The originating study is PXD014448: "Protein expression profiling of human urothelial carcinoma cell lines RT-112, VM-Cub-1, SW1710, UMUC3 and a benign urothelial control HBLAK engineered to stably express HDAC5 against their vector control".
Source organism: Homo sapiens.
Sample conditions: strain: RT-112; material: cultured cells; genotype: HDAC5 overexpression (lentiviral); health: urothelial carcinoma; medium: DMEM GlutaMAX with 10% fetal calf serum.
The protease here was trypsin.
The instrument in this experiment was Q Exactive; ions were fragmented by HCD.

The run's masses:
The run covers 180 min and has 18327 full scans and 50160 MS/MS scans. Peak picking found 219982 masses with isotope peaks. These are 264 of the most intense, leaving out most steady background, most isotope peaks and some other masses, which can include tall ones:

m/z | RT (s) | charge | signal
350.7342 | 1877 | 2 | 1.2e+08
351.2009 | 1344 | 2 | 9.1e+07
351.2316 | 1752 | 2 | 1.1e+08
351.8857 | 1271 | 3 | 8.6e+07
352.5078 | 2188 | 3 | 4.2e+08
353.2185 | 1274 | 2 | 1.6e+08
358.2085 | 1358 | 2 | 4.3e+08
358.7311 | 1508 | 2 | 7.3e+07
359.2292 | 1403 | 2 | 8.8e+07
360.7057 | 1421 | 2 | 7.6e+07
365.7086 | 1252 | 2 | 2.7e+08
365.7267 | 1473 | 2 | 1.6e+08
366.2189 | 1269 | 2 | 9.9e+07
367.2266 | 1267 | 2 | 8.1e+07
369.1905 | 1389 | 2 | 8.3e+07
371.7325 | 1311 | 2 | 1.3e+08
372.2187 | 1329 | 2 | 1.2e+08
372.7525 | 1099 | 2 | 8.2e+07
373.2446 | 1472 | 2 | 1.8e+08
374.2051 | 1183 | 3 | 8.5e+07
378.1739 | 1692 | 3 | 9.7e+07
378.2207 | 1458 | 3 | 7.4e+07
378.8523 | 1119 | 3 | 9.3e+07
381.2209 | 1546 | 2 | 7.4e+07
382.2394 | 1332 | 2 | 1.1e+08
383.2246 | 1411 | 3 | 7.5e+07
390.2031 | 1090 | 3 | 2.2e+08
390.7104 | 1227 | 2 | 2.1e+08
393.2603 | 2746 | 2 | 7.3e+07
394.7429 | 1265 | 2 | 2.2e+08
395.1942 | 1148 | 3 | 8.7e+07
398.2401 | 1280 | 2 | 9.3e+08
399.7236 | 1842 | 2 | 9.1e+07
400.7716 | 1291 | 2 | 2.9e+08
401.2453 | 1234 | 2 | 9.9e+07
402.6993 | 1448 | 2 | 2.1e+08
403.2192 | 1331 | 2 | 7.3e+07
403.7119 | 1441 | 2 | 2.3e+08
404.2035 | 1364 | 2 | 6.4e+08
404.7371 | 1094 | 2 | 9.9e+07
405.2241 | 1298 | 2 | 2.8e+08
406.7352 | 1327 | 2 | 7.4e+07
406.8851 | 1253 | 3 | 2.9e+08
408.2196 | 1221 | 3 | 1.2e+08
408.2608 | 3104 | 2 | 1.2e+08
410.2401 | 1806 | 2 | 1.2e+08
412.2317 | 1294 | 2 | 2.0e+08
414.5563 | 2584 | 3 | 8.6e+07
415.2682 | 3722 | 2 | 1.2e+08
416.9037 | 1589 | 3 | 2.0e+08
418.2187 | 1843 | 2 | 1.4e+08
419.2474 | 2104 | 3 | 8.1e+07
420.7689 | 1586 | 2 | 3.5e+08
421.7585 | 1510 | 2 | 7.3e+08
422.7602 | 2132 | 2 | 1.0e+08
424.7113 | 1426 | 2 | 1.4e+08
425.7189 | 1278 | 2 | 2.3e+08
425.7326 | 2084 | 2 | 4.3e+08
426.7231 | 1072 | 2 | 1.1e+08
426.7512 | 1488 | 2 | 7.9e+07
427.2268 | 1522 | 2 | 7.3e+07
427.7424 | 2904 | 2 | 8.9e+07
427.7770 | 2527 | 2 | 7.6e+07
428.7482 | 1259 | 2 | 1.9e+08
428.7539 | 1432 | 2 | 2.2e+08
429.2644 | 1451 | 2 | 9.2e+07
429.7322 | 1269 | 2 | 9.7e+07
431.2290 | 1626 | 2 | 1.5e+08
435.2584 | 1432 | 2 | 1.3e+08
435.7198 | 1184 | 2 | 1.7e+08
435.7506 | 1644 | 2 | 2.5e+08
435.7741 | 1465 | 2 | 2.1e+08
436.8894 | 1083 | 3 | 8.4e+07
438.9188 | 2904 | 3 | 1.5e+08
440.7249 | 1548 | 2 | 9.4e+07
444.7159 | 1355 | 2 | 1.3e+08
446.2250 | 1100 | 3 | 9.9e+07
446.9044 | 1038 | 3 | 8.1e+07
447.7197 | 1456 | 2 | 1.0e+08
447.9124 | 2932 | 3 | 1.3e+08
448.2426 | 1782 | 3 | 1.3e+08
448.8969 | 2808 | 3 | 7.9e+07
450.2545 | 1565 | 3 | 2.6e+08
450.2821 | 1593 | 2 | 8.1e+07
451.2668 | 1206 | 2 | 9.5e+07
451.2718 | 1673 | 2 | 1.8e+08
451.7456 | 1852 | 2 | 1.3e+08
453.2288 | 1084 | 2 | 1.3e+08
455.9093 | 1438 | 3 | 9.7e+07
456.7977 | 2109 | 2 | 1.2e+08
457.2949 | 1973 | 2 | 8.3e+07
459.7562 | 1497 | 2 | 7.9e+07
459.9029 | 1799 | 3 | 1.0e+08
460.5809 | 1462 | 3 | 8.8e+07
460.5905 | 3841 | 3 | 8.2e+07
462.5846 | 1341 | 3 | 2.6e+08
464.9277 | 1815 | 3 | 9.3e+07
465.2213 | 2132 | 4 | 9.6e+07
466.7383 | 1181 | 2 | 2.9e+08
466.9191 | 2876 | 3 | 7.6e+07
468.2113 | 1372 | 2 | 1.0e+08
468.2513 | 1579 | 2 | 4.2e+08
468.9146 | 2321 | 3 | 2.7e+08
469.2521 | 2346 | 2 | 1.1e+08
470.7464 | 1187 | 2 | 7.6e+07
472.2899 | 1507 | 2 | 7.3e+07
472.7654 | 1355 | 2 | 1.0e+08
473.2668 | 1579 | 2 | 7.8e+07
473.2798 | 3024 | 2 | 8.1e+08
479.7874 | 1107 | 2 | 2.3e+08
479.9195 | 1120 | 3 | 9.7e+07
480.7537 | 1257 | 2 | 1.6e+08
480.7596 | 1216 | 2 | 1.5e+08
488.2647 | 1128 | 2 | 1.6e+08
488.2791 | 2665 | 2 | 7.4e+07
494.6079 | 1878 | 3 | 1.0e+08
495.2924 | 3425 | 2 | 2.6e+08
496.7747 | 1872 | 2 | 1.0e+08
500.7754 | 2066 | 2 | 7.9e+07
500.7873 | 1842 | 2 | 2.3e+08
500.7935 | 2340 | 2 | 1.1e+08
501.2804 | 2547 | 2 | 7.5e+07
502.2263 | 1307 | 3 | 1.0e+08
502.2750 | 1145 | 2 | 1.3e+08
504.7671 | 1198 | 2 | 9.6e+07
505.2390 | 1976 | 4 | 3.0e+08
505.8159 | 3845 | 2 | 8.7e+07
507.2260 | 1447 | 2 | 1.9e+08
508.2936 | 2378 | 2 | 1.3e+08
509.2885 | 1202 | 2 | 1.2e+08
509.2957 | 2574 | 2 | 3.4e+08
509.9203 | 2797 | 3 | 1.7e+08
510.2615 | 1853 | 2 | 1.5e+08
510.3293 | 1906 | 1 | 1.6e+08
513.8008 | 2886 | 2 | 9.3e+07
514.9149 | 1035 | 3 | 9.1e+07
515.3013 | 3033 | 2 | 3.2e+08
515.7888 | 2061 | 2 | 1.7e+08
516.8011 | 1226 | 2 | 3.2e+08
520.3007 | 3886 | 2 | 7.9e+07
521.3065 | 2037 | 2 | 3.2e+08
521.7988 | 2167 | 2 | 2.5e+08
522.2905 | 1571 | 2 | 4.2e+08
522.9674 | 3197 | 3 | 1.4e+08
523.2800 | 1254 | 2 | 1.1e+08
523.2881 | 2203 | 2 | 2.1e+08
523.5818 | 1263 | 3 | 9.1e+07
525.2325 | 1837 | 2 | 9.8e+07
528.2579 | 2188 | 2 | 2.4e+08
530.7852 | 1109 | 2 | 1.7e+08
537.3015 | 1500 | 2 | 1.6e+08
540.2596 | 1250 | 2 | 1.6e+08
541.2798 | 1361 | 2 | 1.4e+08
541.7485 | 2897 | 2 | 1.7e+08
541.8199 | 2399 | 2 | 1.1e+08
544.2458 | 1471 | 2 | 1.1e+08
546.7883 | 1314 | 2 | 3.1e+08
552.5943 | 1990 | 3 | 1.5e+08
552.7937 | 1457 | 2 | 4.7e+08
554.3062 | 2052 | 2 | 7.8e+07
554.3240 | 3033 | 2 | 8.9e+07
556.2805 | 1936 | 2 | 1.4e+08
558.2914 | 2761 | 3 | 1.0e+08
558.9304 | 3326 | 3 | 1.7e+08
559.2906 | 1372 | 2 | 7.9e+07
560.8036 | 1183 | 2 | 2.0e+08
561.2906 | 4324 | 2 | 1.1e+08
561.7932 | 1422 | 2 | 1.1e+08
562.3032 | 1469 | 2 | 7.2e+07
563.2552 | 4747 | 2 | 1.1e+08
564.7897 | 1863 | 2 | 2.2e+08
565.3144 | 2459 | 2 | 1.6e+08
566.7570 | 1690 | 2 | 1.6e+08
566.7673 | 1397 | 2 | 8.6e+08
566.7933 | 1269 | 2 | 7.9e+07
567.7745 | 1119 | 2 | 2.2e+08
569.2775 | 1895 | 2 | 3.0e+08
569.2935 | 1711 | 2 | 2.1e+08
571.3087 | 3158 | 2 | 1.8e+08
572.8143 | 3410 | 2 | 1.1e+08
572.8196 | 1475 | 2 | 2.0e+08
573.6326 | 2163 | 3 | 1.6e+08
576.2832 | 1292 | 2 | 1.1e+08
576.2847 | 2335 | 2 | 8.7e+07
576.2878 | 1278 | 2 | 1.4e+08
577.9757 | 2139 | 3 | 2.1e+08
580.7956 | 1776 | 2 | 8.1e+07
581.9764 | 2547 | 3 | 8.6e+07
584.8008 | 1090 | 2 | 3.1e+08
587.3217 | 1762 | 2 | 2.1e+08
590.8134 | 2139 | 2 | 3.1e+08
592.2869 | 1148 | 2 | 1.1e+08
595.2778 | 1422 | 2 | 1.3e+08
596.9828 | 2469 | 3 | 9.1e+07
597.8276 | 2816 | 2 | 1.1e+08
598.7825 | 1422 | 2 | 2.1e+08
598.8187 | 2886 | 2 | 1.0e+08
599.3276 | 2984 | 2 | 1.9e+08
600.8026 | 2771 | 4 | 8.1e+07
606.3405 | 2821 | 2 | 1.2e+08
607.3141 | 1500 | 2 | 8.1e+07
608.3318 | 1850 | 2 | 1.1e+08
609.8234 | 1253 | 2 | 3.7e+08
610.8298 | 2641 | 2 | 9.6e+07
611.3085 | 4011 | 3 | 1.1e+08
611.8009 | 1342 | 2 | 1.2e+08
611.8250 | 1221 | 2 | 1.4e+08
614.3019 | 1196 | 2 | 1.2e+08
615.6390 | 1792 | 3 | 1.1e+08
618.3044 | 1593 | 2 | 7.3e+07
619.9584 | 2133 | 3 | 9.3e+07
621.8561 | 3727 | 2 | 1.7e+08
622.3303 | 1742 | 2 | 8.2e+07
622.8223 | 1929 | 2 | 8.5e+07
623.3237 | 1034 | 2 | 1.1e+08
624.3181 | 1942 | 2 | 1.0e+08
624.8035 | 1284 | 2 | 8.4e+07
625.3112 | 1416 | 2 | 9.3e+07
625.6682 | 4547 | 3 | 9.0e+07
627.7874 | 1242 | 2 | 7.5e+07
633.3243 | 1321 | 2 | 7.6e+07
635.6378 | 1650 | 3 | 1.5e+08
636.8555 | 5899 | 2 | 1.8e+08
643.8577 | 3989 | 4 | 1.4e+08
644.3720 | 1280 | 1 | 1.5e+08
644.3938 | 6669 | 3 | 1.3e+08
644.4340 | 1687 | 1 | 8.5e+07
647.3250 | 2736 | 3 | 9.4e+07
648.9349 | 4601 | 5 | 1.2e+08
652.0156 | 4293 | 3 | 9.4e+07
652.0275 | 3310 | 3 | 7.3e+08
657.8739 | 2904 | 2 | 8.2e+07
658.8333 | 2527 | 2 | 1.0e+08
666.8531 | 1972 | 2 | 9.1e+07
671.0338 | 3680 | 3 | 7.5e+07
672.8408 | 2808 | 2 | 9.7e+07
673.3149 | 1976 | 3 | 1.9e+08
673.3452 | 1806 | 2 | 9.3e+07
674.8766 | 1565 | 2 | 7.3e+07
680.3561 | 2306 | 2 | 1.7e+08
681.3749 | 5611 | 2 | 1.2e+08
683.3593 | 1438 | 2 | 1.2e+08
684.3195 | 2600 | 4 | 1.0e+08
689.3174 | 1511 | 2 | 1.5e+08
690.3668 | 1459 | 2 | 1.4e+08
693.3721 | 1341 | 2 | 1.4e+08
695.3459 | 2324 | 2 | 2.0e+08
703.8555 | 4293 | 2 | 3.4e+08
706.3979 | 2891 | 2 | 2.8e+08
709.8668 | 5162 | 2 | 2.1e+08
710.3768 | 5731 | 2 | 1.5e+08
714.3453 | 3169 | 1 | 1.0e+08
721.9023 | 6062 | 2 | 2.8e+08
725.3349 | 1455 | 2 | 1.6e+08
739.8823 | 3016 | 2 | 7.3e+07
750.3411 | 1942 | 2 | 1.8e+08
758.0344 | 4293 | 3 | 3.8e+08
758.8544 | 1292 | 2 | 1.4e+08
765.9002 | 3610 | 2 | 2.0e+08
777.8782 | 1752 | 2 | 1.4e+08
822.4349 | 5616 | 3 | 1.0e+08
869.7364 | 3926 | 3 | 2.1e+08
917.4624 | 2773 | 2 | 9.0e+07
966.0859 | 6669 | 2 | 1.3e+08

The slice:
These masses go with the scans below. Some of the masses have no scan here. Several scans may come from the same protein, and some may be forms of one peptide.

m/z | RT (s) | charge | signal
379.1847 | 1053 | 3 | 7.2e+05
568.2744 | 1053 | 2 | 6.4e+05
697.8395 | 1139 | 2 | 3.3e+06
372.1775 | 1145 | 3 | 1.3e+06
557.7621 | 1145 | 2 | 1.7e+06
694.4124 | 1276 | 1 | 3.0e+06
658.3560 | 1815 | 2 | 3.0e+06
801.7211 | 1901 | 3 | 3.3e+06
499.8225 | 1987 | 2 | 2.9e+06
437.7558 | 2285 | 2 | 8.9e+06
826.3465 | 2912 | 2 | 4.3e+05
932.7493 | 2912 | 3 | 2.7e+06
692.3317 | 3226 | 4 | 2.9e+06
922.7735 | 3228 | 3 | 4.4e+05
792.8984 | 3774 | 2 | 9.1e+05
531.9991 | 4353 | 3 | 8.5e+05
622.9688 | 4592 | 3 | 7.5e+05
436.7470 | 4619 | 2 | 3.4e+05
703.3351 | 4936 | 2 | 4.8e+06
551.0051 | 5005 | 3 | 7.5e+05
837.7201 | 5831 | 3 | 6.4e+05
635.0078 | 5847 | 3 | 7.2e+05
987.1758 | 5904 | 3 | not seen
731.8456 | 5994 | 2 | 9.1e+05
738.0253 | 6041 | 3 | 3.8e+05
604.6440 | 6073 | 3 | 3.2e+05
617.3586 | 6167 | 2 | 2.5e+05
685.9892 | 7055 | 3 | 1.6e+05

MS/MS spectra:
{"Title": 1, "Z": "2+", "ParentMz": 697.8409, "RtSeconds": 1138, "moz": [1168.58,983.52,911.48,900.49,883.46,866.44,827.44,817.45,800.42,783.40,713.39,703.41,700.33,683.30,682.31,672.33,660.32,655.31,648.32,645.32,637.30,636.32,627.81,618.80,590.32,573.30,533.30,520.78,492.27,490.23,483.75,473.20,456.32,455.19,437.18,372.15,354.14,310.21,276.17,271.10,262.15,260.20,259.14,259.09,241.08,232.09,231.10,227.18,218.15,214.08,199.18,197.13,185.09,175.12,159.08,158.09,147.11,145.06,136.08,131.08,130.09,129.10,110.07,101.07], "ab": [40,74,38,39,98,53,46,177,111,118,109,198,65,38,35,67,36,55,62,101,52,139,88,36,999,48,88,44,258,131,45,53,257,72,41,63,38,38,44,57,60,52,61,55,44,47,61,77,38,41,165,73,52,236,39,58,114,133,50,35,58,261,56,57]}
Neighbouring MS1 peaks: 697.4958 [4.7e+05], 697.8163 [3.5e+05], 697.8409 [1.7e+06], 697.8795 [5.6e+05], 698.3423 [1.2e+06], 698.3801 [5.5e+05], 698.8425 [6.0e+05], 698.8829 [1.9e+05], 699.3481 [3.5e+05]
Likeliest peptide: SGSGTM[Carbamidomethyl]NLGGSLTR
Match confidence: 0.75
Next best: -
Ion assignments:
- int(GT-28), 131.08
- b2, 145.06
- y1-17, 158.09
- int(GT), 159.08
- y1, 175.12
- b3-18, 214.08
- b3, 232.09
- y2-17, 259.14
- b4-18, 271.10
- y2, 276.17
- b5-18, 372.15
- y5, 533.30
- y6-17, 573.30
- y6, 590.32
- y7, 703.41
- y8-17, 800.42
- y8, 817.45

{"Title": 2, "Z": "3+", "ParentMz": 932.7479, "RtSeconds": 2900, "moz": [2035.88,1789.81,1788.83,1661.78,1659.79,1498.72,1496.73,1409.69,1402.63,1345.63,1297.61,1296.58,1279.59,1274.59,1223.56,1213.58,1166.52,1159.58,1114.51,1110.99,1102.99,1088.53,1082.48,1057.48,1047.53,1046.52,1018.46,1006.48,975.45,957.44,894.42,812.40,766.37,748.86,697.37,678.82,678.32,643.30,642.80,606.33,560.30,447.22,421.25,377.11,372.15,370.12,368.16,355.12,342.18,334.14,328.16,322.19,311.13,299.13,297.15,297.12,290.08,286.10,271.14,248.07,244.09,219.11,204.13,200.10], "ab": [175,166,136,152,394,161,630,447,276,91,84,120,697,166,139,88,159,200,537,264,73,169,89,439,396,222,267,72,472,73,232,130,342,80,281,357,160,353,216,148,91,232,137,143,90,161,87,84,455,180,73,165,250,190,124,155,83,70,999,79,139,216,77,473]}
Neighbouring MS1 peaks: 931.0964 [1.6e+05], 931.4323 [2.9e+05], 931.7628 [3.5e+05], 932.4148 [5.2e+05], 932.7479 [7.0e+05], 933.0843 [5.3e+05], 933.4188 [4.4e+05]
Likeliest peptide: unidentified

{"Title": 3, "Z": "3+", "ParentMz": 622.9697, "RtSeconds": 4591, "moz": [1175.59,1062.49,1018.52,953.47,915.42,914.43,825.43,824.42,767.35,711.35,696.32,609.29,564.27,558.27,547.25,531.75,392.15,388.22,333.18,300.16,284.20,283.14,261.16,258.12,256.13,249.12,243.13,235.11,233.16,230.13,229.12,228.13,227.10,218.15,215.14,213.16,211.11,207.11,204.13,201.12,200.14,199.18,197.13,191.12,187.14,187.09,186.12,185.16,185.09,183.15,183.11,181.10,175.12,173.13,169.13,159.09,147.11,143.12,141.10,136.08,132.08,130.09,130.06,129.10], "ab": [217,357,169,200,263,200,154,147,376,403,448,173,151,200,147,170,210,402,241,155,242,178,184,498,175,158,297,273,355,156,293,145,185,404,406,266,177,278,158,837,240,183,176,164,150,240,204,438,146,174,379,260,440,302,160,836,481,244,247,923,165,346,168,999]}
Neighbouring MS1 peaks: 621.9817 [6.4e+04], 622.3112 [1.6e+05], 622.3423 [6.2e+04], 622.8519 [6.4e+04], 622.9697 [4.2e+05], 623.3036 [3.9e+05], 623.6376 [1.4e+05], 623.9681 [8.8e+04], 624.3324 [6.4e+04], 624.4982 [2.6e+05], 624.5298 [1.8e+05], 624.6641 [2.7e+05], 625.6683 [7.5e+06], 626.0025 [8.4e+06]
Likeliest peptide: [Carbamidomethyl]-SKGYAFIEFASFEDAK
Match confidence: 0.65
Next best: -
Ion assignments:
- y1-18, 129.10
- y1-17, 130.09
- immonium Y, 136.08
- y1, 147.11
- y2-18, 200.14
- y2-17, 201.12
- y2, 218.15
- b2-17, 256.13
- y3, 333.18
- int(FED), 392.15
- b5-17, 547.25
- b5, 564.27
- y5, 609.29
- y6, 696.32
- b6, 711.35
- y7, 767.35
- b7, 824.42
- b7 iso1, 825.43
- y8, 914.43
- b8, 953.47

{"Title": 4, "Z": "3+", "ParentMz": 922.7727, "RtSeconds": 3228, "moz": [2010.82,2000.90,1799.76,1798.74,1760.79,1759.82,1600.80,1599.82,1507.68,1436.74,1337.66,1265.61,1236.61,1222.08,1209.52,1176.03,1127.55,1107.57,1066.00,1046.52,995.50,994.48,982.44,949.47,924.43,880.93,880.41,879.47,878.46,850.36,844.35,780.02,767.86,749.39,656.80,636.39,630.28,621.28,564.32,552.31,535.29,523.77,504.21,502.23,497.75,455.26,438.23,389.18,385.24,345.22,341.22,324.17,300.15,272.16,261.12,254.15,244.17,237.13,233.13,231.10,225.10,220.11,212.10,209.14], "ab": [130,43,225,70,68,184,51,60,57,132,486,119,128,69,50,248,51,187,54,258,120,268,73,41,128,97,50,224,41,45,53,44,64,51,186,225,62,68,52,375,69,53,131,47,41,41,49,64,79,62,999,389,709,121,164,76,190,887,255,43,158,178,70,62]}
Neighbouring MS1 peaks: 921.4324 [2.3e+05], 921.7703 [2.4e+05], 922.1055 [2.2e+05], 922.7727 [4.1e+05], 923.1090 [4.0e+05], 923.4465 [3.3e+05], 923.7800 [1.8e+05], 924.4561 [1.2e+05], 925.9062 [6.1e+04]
Likeliest peptide: VHSPSGALEEC[Carbamidomethyl]YVTEIDQDKYAVR
Match confidence: 0.99
Next best: -
Ion assignments:
- a2, 209.14
- b2, 237.13
- b3, 324.17
- y3, 345.22
- y8^2, 497.75
- y5, 636.39
- b8, 749.39
- y7, 879.47
- y14^2, 880.41
- y8, 994.48
- y17^2, 1066.00
- y9, 1107.57
- y21^2, 1222.08
- y10, 1236.61
- y22^2, 1265.61
- y11, 1337.66
- y12, 1436.74
- y13, 1599.82
- y14, 1759.82
- y16-17, 2000.90

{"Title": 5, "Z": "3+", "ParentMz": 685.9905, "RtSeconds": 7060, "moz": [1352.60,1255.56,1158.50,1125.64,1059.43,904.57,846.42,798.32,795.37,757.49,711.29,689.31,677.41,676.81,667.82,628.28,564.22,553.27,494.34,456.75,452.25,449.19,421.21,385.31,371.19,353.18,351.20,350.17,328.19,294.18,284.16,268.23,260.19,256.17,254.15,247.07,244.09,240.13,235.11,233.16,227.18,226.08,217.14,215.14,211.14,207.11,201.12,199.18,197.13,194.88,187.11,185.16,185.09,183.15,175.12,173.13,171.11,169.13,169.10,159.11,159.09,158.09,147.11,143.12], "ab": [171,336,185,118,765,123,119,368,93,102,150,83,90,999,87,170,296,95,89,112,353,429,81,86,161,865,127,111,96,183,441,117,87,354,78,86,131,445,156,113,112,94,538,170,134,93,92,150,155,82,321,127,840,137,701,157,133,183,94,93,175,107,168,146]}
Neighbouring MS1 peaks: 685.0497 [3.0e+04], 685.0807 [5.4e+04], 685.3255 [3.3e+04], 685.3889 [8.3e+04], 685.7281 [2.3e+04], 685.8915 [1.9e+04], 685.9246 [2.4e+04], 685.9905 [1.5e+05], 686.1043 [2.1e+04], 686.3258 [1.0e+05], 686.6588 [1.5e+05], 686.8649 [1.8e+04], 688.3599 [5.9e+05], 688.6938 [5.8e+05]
Likeliest peptide: [Acetyl]-AAVSVYAPPVGGFSFDNC[Carbamidomethyl]R
Match confidence: 0.99
Next best: -
Ion assignments:
- int(AV-28), 143.12
- y1-17, 158.09
- int(VS-28), 159.11
- int(AP), 169.10
- int(PV-28), 169.13
- int(AV), 171.11
- y1, 175.12
- b2, 185.09
- int(VS), 187.11
- int(PV), 197.13
- int(YA-28), 207.11
- int(YA), 235.11
- int(PVG), 254.15
- a3, 256.17
- b3, 284.16
- int(PPV), 294.18
- int(SVY), 350.17
- int(PPVG), 351.20
- b4-18, 353.18
- b4, 371.19
- y3, 449.19
- b5-18, 452.25
- y4, 564.22
- y11^2, 628.28
- y12^2, 676.81
- y5, 711.29
- y6, 798.32
- y9, 1059.43
- y10, 1158.50
- y11, 1255.56
- y12, 1352.60

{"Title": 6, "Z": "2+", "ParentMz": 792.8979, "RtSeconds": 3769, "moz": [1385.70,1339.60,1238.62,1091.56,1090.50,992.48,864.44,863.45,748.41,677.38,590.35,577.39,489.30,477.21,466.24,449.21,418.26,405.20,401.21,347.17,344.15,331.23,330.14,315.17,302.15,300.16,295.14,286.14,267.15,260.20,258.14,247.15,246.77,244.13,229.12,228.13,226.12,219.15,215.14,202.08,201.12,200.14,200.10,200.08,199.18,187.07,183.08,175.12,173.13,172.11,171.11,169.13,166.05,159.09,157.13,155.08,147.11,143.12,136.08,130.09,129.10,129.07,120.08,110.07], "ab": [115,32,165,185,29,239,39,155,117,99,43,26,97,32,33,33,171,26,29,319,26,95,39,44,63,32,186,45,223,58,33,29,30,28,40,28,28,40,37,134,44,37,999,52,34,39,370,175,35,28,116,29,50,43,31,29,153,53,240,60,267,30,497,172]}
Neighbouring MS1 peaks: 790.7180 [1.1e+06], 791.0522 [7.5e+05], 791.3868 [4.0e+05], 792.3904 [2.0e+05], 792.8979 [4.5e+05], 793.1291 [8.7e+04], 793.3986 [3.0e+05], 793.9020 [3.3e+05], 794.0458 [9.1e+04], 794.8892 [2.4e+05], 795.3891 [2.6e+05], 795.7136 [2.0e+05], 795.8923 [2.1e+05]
Likeliest peptide: AQFFVEDASTASALK
Match confidence: 0.99
Next best: -
Ion assignments:
- immonium F, 120.08
- y1-18, 129.10
- y1-17, 130.09
- y1, 147.11
- a2, 172.11
- b2-17, 183.08
- int(DA), 187.07
- b2, 200.10
- int(VE-28), 201.12
- int(FV-28), 219.15
- int(VE), 229.12
- int(FV), 247.15
- y2, 260.20
- int(FF-28), 267.15
- int(FF), 295.14
- b3-17, 330.14
- y3, 331.23
- int(VED), 344.15
- b3, 347.17
- y4, 418.26
- b4-17, 477.21
- y5, 489.30
- y6, 590.35
- y7, 677.38
- y8, 748.41
- y9, 863.45
- y10, 992.48
- y11, 1091.56
- y12, 1238.62
- y13, 1385.70

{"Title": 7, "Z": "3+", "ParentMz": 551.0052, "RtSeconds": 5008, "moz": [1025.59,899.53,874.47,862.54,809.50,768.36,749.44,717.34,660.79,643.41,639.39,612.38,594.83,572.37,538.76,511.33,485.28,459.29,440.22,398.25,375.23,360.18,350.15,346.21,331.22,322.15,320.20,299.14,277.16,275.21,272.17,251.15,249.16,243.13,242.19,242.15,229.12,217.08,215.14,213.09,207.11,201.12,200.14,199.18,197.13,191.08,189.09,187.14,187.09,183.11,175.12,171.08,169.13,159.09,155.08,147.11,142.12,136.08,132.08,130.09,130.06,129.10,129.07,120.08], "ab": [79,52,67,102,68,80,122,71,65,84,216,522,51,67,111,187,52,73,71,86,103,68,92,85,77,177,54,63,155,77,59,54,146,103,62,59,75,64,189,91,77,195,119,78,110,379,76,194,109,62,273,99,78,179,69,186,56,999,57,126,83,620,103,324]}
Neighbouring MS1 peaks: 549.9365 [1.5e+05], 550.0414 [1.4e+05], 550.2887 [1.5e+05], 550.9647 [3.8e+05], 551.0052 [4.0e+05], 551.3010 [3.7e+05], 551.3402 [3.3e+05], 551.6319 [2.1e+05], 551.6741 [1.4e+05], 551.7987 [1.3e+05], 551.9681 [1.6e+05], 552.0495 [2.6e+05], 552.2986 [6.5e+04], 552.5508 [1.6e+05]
Likeliest peptide: [Carbamidomethyl]-RLAIQLGAQALLGAAK
Match confidence: 0.70
Next best: -
Ion assignments:
- y1-18, 129.10
- y1-17, 130.09
- y1, 147.11
- y2-18, 200.14
- y2-17, 201.12
- b5^2, 320.20
- y4, 346.21
- b3, 398.25
- y5, 459.29
- b4, 511.33
- y6, 572.37
- b5, 639.39
- y7, 643.41
- b7, 809.50
- y10, 899.53

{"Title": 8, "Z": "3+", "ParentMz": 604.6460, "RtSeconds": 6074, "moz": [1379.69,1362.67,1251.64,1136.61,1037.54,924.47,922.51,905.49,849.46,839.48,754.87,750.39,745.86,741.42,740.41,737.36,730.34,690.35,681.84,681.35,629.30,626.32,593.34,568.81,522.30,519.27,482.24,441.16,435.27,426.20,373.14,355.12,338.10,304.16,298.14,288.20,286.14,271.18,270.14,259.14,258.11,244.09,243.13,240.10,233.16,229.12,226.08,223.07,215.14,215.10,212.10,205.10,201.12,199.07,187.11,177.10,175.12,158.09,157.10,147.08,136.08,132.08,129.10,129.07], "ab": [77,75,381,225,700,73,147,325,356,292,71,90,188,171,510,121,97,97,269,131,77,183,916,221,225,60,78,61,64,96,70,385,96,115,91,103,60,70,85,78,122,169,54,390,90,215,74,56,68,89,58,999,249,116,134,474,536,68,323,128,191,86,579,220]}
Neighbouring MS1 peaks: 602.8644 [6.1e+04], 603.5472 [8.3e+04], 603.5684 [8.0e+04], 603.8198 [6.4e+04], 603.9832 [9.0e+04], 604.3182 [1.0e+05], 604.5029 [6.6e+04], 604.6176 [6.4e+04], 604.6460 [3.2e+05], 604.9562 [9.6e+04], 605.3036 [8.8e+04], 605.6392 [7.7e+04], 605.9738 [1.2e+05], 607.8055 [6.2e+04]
Likeliest peptide: [Carbamidomethyl]-FVREWSSLTAM[Oxidation]KQR
Match confidence: 0.40
Next best: -
Ion assignments:
- y1-17, 158.09
- y1, 175.12
- a1, 177.10
- b1, 205.10
- b2, 304.16
- y9^2, 519.27
- y6, 750.39
- y9, 1037.54

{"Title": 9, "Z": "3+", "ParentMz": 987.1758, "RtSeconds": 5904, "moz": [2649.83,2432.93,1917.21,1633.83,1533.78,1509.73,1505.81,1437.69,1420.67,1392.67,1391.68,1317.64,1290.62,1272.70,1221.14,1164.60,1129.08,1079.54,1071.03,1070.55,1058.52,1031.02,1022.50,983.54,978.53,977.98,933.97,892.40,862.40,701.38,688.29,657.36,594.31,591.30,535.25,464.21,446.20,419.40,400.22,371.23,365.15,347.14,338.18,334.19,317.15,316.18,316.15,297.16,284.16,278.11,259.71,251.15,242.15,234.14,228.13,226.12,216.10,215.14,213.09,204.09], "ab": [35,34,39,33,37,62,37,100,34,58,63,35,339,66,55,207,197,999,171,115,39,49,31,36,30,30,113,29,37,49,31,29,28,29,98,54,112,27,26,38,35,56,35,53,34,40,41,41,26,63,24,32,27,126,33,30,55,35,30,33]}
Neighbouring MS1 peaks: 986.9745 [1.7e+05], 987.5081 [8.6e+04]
Likeliest peptide: VTTSQLAVPPTTC[Carbamidomethyl]TVLLLAESEGERER with an M+2 precursor
Match confidence: 0.55
Next best: VTTSQ[Deamidated]LAVPPTTC[Carbamidomethyl]TVLLLAESEGERER with an M+1 precursor, probability 0.05
The extra dalton could be deamidation or an isotope peak.
Ion assignments (first sequence):
- int(SQ), 216.10
- int(QL), 242.15
- b3-18, 284.16
- int(TSQ), 317.15
- int(SQLA), 400.22
- b7, 701.38
- y7, 862.40
- y18-17^2, 1022.50
- y18^2, 1031.02
- y19-18^2, 1070.55
- y19-17^2, 1071.03
- y19^2, 1079.54
- y20^2, 1129.08
- y21^2, 1164.60
- y22^2, 1221.14

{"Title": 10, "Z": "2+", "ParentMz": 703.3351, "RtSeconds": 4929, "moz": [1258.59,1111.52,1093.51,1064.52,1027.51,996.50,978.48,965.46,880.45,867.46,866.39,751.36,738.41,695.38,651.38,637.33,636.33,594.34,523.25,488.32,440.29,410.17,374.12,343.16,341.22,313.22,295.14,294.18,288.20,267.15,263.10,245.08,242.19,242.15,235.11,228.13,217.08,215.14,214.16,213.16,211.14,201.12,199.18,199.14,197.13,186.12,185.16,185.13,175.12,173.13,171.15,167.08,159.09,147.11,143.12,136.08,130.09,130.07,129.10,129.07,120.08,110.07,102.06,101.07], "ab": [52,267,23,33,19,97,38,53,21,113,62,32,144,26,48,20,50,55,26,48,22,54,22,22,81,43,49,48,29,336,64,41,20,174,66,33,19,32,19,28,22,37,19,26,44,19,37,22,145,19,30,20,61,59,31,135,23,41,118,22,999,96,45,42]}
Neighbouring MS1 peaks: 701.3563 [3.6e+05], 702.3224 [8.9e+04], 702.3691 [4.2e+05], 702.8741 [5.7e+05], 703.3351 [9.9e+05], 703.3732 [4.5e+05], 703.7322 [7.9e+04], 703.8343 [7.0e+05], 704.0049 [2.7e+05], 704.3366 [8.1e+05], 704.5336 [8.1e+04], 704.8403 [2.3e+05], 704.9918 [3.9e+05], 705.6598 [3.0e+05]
Likeliest peptide: FFDEESYSLLR
Match confidence: 0.99
Next best: -
Ion assignments:
- immonium E, 102.06
- immonium F, 120.08
- immonium Y, 136.08
- int(SL-28), 173.13
- y1, 175.12
- int(SL), 201.12
- int(ES), 217.08
- int(FD-28), 235.11
- int(DE), 245.08
- int(FD), 263.10
- a2, 267.15
- y2, 288.20
- b2, 295.14
- int(DEE), 374.12
- b3, 410.17
- y4, 488.32
- y5, 651.38
- y6, 738.41
- y7, 867.46
- y8-18, 978.48
- y8, 996.50
- y9-18, 1093.51
- y9, 1111.52
- y10, 1258.59

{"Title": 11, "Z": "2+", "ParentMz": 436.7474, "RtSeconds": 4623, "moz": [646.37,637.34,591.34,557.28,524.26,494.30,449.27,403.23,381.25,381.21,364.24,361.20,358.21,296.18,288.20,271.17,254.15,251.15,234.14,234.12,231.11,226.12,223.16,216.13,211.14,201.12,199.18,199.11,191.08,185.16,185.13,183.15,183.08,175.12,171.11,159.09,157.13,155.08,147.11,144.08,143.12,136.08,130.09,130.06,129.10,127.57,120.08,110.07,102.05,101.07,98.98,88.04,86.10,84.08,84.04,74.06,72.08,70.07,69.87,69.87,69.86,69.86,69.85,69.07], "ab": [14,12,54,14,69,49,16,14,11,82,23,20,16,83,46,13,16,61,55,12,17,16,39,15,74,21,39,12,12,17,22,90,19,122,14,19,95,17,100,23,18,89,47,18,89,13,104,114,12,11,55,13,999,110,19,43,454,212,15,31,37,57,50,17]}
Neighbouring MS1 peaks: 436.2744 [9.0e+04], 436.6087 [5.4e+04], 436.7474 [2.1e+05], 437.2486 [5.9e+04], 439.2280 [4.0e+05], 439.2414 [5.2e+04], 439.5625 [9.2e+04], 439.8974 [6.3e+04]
Likeliest peptide: [Gln->pyro-Glu]-QAVPLFSK
Match confidence: 0.99
Next best: -
Ion assignments:
- immonium P, 70.07
- immonium V, 72.08
- a1, 84.04
- immonium K-17, 84.08
- immonium L/I, 86.10
- immonium Q, 101.07
- immonium F, 120.08
- y1-18, 129.10
- y1-17, 130.09
- int(AV-28), 143.12
- y1, 147.11
- a2, 155.08
- int(AV), 171.11
- b2, 183.08
- int(PL-28), 183.15
- int(PL), 211.14
- y2-18, 216.13
- y2, 234.14
- a3, 254.15
- y5^2, 296.18
- int(PLF), 358.21
- y3, 381.21
- y4, 494.30
- y5, 591.34

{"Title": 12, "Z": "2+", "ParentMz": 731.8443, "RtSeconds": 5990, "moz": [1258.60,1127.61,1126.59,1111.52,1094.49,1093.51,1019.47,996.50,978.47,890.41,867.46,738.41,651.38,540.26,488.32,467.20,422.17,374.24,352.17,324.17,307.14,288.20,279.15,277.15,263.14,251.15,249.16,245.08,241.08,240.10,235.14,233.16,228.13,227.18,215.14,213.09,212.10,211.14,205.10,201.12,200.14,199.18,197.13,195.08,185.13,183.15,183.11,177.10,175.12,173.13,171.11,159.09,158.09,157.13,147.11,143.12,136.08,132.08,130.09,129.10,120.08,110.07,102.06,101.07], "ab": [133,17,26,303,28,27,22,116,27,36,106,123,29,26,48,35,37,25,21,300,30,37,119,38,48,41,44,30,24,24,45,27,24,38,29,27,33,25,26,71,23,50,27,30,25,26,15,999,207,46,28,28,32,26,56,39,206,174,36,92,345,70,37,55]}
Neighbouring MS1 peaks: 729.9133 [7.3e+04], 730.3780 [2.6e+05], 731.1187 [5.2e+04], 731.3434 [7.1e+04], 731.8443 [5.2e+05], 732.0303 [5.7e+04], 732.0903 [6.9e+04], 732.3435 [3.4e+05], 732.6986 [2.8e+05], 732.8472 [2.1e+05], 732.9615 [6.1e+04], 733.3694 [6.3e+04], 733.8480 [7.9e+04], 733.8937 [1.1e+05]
Against scan 10, this peptide measures about 57.02 Da heavier. Shared peaks include that scan's y2, y4, y5, y6, y7, y8, y9 and y10. Moved by the same mass: that scan's b2 to 352.17, b3 to 467.20.
Likeliest peptide: [Carbamidomethyl]-FFDEESYSLLR
Match confidence: 0.80
Next best: -
Ion assignments:
- immonium E, 102.06
- immonium F, 120.08
- immonium Y, 136.08
- y1-17, 158.09
- int(SL-28), 173.13
- y1, 175.12
- a1, 177.10
- int(SL-18), 183.11
- int(LL-28), 199.18
- int(SL), 201.12
- b1, 205.10
- int(LL), 227.18
- int(DE), 245.08
- y2, 288.20
- a2, 324.17
- b2, 352.17
- b3, 467.20
- y4, 488.32
- y5, 651.38
- y6, 738.41
- y7, 867.46
- y8-18, 978.47
- y8, 996.50
- y9-18, 1093.51
- y9-17, 1094.49
- y9, 1111.52
- y10, 1258.60

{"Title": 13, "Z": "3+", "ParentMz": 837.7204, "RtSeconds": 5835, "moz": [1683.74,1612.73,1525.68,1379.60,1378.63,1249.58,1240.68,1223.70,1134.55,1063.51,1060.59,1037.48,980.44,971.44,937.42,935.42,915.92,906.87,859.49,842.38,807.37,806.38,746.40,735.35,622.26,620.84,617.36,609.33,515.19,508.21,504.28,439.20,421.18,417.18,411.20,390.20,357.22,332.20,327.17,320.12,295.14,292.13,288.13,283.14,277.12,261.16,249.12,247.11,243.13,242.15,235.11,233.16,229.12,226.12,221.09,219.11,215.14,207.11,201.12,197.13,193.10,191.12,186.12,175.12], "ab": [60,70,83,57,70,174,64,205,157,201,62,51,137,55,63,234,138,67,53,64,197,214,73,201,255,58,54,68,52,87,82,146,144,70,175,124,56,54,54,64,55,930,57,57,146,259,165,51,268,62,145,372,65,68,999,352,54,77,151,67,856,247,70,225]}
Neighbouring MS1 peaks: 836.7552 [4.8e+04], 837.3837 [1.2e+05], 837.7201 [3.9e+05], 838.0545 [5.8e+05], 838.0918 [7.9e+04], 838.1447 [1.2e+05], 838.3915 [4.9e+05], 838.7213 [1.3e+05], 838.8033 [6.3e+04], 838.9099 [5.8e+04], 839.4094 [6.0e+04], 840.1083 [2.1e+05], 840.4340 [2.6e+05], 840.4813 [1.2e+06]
Likeliest peptide: GYAFIEFASFEDAKEALNSC[Carbamidomethyl]NK
Match confidence: 0.99
Next best: -
Ion assignments:
- int(AF-28), 191.12
- a2, 193.10
- int(YA-28), 207.11
- int(IE-28), 215.14
- int(AF), 219.11
- b2, 221.09
- int(YA), 235.11
- int(IE), 243.13
- int(EF-28), 249.12
- y2, 261.16
- int(EF), 277.12
- b3, 292.13
- int(AFI), 332.20
- a4, 411.20
- y3, 421.18
- b4, 439.20
- y4, 508.21
- y5, 622.26
- y6, 735.35
- y7, 806.38
- y15^2, 842.38
- y16^2, 915.92
- y8, 935.42
- y17-18^2, 971.44
- y17^2, 980.44
- b19-17^2, 1037.48
- y9, 1063.51
- y10, 1134.55
- y11, 1249.58
- y12, 1378.63
- y13, 1525.68
- y14, 1612.73
- y15, 1683.74

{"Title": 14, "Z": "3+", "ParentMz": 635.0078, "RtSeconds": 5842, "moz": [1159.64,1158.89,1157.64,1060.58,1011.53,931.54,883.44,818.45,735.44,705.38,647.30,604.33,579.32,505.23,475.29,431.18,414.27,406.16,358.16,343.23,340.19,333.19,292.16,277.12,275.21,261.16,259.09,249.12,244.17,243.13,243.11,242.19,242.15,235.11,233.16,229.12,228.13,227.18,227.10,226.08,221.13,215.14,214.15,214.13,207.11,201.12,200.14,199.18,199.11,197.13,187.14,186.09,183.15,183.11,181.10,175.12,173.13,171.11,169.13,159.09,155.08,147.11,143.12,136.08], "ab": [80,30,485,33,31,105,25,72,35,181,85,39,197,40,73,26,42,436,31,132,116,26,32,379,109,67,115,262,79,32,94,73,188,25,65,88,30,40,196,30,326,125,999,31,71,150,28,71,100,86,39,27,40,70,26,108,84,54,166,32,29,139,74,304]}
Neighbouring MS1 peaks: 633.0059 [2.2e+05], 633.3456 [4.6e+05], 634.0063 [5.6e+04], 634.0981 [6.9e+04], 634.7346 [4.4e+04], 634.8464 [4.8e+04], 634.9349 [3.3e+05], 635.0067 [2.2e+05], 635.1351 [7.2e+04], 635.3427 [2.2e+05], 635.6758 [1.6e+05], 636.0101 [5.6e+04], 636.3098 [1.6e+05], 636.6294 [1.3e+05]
Likeliest peptide: [Carbamidomethyl]-ALFEEVPELLTEAEKK
Match confidence: 0.75
Next best: -
Ion assignments:
- y1, 147.11
- a2, 214.15
- b2, 242.15
- y2, 275.21
- int(PEL), 340.19
- int(EEV), 358.16
- int(FEE), 406.16
- int(TEAE), 431.18
- y4, 475.29
- int(FEEV), 505.23
- y10^2, 579.32
- y5, 604.33
- b5, 647.30
- y6, 705.38
- y8, 931.54
- y9, 1060.58
- y10, 1157.64

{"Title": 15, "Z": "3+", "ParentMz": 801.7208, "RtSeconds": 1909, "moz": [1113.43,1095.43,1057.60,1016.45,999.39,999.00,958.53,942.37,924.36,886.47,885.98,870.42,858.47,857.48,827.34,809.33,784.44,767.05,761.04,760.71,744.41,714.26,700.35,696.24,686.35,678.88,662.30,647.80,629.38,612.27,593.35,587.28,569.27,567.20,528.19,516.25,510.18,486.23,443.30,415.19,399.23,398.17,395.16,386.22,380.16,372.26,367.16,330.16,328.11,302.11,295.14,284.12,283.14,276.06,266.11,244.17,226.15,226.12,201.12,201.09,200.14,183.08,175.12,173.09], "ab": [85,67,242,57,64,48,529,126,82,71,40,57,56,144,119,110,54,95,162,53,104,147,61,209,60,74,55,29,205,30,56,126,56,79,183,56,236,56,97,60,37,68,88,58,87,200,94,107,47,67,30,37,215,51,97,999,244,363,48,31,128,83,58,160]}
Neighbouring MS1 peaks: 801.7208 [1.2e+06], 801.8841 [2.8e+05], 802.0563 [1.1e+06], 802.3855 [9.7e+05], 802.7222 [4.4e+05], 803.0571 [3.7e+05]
Likeliest peptide: unidentified

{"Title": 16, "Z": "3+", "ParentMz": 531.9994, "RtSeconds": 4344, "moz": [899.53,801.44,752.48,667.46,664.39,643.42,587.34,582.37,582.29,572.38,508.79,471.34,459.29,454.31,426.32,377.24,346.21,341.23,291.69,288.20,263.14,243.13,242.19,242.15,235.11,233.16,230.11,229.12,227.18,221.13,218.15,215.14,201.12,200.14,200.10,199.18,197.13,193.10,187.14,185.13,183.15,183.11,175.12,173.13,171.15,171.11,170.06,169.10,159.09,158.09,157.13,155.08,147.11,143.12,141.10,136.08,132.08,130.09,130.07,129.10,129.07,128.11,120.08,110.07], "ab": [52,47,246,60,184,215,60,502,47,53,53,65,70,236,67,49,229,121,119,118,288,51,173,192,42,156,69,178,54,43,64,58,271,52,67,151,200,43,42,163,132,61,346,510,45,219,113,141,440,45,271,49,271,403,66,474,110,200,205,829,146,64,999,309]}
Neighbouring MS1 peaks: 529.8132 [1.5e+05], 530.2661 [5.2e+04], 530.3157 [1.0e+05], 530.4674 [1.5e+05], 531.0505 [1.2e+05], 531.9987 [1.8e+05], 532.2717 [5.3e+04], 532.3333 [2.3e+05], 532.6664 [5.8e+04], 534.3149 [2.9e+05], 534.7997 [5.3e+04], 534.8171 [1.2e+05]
Likeliest peptide: RLAIQLGAQALLGAAK
Match confidence: 0.99
Next best: -
Ion assignments:
- y1-18, 129.10
- y1-17, 130.09
- y1, 147.11
- int(GAA), 200.10
- y2-18, 200.14
- y2-17, 201.12
- y2, 218.15
- int(LGA), 242.15
- b5^2, 291.69
- b3, 341.23
- y4, 346.21
- a4, 426.32
- b4, 454.31
- y5, 459.29
- y6, 572.38
- b5, 582.37
- y7, 643.42
- b7, 752.48
- y10, 899.53

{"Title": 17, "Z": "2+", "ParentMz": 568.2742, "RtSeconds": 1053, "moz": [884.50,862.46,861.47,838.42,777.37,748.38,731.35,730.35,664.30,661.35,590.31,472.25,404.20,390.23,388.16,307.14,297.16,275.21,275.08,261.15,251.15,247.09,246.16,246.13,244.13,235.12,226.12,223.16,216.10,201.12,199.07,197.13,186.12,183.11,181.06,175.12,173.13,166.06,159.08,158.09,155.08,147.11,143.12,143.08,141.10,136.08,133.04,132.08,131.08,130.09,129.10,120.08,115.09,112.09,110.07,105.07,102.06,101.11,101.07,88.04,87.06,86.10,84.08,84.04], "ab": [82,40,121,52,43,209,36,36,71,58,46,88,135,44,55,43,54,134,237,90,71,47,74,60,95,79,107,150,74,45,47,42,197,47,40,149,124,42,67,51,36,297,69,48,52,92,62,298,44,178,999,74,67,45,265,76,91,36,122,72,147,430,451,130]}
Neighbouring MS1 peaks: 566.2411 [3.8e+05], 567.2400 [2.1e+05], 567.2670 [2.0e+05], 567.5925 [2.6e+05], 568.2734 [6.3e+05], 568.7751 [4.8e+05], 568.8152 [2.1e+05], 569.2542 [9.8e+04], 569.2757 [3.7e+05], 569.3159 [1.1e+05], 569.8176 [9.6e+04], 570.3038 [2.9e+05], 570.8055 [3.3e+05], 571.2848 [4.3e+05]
Likeliest peptide: NC[Carbamidomethyl]LSAAEDKK
Match confidence: 0.99
Next best: -
Ion assignments:
- immonium E-18, 84.04
- immonium K-17, 84.08
- immonium L/I, 86.10
- a1, 87.06
- immonium D, 88.04
- immonium K, 101.11
- immonium E, 102.06
- y1-18, 129.10
- y1-17, 130.09
- immonium C(cam), 133.04
- y1, 147.11
- a2, 247.09
- b2, 275.08
- y2, 275.21
- b3, 388.16
- y3, 390.23
- y5, 590.31
- y6, 661.35
- y7-17, 731.35
- y7, 748.38
- y8, 861.47

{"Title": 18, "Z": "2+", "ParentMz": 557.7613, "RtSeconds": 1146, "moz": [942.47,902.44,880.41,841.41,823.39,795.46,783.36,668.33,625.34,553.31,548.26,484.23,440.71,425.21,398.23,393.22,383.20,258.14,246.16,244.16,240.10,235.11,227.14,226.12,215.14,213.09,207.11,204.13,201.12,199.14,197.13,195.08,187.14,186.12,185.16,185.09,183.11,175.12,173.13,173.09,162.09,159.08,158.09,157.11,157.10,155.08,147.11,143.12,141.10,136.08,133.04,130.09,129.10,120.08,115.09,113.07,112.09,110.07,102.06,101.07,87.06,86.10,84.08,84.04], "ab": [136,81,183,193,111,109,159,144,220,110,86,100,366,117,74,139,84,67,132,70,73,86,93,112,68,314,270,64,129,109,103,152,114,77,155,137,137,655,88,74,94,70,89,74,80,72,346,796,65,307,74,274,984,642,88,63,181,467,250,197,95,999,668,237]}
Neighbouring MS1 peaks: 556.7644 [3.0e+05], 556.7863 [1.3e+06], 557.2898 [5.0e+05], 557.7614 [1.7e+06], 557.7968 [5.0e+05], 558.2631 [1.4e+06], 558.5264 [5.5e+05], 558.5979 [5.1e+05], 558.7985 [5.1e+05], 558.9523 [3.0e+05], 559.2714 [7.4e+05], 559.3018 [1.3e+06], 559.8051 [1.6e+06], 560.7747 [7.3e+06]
Likeliest peptide: FSPDDKYSR
Match confidence: 0.99
Next best: -
Ion assignments:
- immonium K-17, 84.08
- immonium R-17, 112.09
- immonium F, 120.08
- immonium Y, 136.08
- y1-18, 157.11
- y1-17, 158.09
- y1, 175.12
- a2, 207.11
- b2, 235.11
- y3, 425.21
- y7^2, 440.71
- y8^2, 484.23
- y4, 553.31
- y5, 668.33
- y6, 783.36
- y7, 880.41

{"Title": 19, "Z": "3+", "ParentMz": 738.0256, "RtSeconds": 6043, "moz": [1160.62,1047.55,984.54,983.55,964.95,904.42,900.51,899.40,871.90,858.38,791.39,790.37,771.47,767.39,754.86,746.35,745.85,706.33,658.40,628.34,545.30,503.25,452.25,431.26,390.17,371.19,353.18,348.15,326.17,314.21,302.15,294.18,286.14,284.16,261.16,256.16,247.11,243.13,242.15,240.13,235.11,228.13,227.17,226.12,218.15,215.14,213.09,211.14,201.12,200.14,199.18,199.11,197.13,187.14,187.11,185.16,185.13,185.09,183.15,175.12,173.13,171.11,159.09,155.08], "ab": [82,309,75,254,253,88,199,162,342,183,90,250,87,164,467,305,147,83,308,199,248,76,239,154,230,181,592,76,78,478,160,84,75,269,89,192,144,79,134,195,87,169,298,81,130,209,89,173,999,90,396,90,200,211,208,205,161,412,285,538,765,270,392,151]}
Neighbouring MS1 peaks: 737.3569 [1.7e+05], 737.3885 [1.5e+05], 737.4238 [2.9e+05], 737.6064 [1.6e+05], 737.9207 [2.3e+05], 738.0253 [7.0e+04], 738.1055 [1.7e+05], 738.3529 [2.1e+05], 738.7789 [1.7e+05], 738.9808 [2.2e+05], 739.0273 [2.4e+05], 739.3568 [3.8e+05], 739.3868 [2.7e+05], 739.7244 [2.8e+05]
Against scan 5, this peptide measures about 156.11 Da heavier. Shared peaks include scan 5's b2, b3, b4 and y1. Moved by the same mass, divided by the ion's charge: that scan's y11^2 to 706.33 (y12^2 here), y12^2 to 754.86 (y13^2 here).
Likeliest peptide: [Acetyl]-AAVSVYAPPVGGFSFDNC[Carbamidomethyl]RR
Match confidence: 0.90
Next best: -
Ion assignments:
- y1, 175.12
- b2, 185.09
- a3, 256.16
- b3, 284.16
- int(PPV), 294.18
- b4-18, 353.18
- b4, 371.19
- b5-18, 452.25
- y12^2, 706.33
- y13-18^2, 745.85
- y13-17^2, 746.35
- y13^2, 754.86
- y14^2, 790.37
- y15^2, 871.90
- y17^2, 964.95

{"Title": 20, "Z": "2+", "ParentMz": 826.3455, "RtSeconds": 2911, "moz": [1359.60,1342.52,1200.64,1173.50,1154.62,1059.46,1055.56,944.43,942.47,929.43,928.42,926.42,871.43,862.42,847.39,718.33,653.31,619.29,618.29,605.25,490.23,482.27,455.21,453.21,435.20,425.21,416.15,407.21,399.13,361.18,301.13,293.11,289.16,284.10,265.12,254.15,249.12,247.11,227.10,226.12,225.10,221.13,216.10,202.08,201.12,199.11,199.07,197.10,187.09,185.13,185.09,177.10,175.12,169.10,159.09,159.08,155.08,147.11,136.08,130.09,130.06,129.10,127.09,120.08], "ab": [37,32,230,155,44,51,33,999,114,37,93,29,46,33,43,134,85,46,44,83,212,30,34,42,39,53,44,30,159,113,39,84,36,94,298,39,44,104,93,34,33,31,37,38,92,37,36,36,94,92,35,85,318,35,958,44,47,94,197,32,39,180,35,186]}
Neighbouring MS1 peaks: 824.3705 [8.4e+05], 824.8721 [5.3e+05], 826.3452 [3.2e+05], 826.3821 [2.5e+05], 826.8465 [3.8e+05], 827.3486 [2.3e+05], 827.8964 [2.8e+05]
Likeliest peptide: EYWNDPELDEGER
Match confidence: 0.99
Next best: -
Ion assignments:
- immonium Y, 136.08
- immonium W, 159.09
- y1, 175.12
- int(PE-28), 199.11
- int(PE), 227.10
- a2, 265.12
- b2, 293.11
- int(WN), 301.13
- y3, 361.18
- int(WND), 416.15
- int(DPEL), 455.21
- y4, 490.23
- y5, 605.25
- y6, 718.33
- y7, 847.39
- y8-18, 926.42
- y8, 944.43
- y9, 1059.46
- y10, 1173.50
- y11, 1359.60

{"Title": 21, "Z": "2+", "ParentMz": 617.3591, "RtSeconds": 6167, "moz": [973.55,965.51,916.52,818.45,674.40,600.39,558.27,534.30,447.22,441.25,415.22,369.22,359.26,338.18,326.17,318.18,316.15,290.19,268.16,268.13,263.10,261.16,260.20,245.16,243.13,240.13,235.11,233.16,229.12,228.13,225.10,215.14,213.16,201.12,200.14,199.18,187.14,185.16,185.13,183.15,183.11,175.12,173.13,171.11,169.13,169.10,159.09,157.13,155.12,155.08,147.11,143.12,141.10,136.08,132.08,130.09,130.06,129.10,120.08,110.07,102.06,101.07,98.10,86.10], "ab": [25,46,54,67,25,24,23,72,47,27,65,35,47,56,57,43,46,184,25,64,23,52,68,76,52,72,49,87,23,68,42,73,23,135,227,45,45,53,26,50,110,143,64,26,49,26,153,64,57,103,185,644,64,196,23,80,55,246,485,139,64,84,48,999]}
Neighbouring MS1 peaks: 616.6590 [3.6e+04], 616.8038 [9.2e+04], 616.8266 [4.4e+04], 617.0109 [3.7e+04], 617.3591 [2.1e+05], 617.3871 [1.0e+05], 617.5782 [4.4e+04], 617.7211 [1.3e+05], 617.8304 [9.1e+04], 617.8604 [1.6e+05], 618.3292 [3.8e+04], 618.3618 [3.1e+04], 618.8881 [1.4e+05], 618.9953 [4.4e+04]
Likeliest peptide: [Carbamidomethyl]-LFEISDIVIK
Match confidence: 0.75
Next best: -
Ion assignments:
- immonium L/I, 86.10
- immonium E, 102.06
- immonium F, 120.08
- y1-18, 129.10
- y1-17, 130.09
- a1, 143.12
- y1, 147.11
- b1, 171.11
- int(IS-28), 173.13
- int(IS-18), 183.11
- int(IV-28), 185.16
- int(IS), 201.12
- int(IV), 213.16
- int(EI-28), 215.14
- int(DI), 229.12
- int(EI), 243.13
- y2, 260.20
- a2, 290.19
- int(ISD), 316.15
- b2, 318.18
- y3, 359.26
- int(SDIV), 415.22
- b3, 447.22
- y6, 674.40

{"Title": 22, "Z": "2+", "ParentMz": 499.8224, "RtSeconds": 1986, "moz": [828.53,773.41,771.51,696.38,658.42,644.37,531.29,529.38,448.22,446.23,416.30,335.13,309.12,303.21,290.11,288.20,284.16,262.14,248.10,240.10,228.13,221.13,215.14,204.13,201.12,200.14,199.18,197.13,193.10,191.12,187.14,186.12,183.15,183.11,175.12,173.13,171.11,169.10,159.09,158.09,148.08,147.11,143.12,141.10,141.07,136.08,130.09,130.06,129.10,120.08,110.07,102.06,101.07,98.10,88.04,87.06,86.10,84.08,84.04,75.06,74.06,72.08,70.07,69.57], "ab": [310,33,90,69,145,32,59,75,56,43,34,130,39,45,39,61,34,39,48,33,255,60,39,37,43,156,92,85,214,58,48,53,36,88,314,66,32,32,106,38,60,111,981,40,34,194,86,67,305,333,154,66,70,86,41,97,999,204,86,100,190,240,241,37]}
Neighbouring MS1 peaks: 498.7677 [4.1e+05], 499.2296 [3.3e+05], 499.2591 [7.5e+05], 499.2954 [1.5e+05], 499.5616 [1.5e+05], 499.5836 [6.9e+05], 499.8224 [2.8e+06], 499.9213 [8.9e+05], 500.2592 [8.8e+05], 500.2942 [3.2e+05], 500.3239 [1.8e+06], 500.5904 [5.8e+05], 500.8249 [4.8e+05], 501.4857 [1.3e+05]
Likeliest peptide: [Carbamidomethyl]-IGIEIIKR
Match confidence: 0.85
Next best: -
Ion assignments:
- immonium E-18, 84.04
- immonium K-17, 84.08
- immonium L/I, 86.10
- immonium E, 102.06
- a1, 143.12
- y1-17, 158.09
- b1, 171.11
- y1, 175.12
- a2, 200.14
- b2, 228.13
- y2, 303.21
- y3, 416.30
- y4, 529.38
- y5, 658.42
- y6, 771.51
- y7, 828.53

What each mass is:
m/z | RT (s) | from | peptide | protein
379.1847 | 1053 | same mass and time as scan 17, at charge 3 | NC[Carbamidomethyl]LSAAEDKK | MACROH2A2
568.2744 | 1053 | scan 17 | NC[Carbamidomethyl]LSAAEDKK | MACROH2A2
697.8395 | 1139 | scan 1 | SGSGTM[Carbamidomethyl]NLGGSLTR (uncertain) | CAPZB, if the peptide is right
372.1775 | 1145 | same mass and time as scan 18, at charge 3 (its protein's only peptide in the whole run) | FSPDDKYSR | NOP10 (rests on one peptide)
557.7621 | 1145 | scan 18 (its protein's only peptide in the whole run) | FSPDDKYSR | NOP10 (rests on one peptide)
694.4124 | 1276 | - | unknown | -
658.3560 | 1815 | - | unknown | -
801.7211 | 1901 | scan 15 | unknown | -
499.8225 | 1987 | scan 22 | [Carbamidomethyl]-IGIEIIKR | HSPD1
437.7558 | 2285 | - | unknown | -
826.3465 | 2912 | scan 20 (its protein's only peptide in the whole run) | EYWNDPELDEGER | KRI1 (rests on one peptide)
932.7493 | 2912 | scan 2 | unknown | -
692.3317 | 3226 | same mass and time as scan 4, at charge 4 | VHSPSGALEEC[Carbamidomethyl]YVTEIDQDKYAVR | FLNA
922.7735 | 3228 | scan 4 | VHSPSGALEEC[Carbamidomethyl]YVTEIDQDKYAVR | FLNA
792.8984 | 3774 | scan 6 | AQFFVEDASTASALK | NXF1
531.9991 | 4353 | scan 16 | RLAIQLGAQALLGAAK | PYCR2
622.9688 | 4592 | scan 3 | [Carbamidomethyl]-SKGYAFIEFASFEDAK (uncertain) | NCL, if the peptide is right
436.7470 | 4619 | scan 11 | [Gln->pyro-Glu]-QAVPLFSK | API5
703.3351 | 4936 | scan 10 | FFDEESYSLLR | SSR4
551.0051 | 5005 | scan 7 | [Carbamidomethyl]-RLAIQLGAQALLGAAK (uncertain) | PYCR2, if the peptide is right
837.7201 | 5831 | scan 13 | GYAFIEFASFEDAKEALNSC[Carbamidomethyl]NK | NCL
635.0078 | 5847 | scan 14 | [Carbamidomethyl]-ALFEEVPELLTEAEKK (uncertain) | ATIC, if the peptide is right
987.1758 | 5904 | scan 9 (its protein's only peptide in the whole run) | VTTSQLAVPPTTC[Carbamidomethyl]TVLLLAESEGERER with an M+2 precursor (uncertain) | CDC42BPG, if the peptide is right (rests on one peptide)
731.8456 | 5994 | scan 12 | [Carbamidomethyl]-FFDEESYSLLR (uncertain) | SSR4, if the peptide is right
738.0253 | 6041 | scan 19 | [Acetyl]-AAVSVYAPPVGGFSFDNC[Carbamidomethyl]RR | PSMB7
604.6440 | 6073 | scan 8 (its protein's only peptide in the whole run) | [Carbamidomethyl]-FVREWSSLTAM[Oxidation]KQR (only a guess) | ZRANB3, if the peptide is right (rests on one peptide)
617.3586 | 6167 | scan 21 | [Carbamidomethyl]-LFEISDIVIK (uncertain) | FARSB, if the peptide is right
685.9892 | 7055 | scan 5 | [Acetyl]-AAVSVYAPPVGGFSFDNC[Carbamidomethyl]R | PSMB7

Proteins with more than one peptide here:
- Scans 5 and 19: 2 peptides of Proteasome subunit beta type-7 (PSMB7, Q99436). These scans cover residues 2-21 of its 277 residues.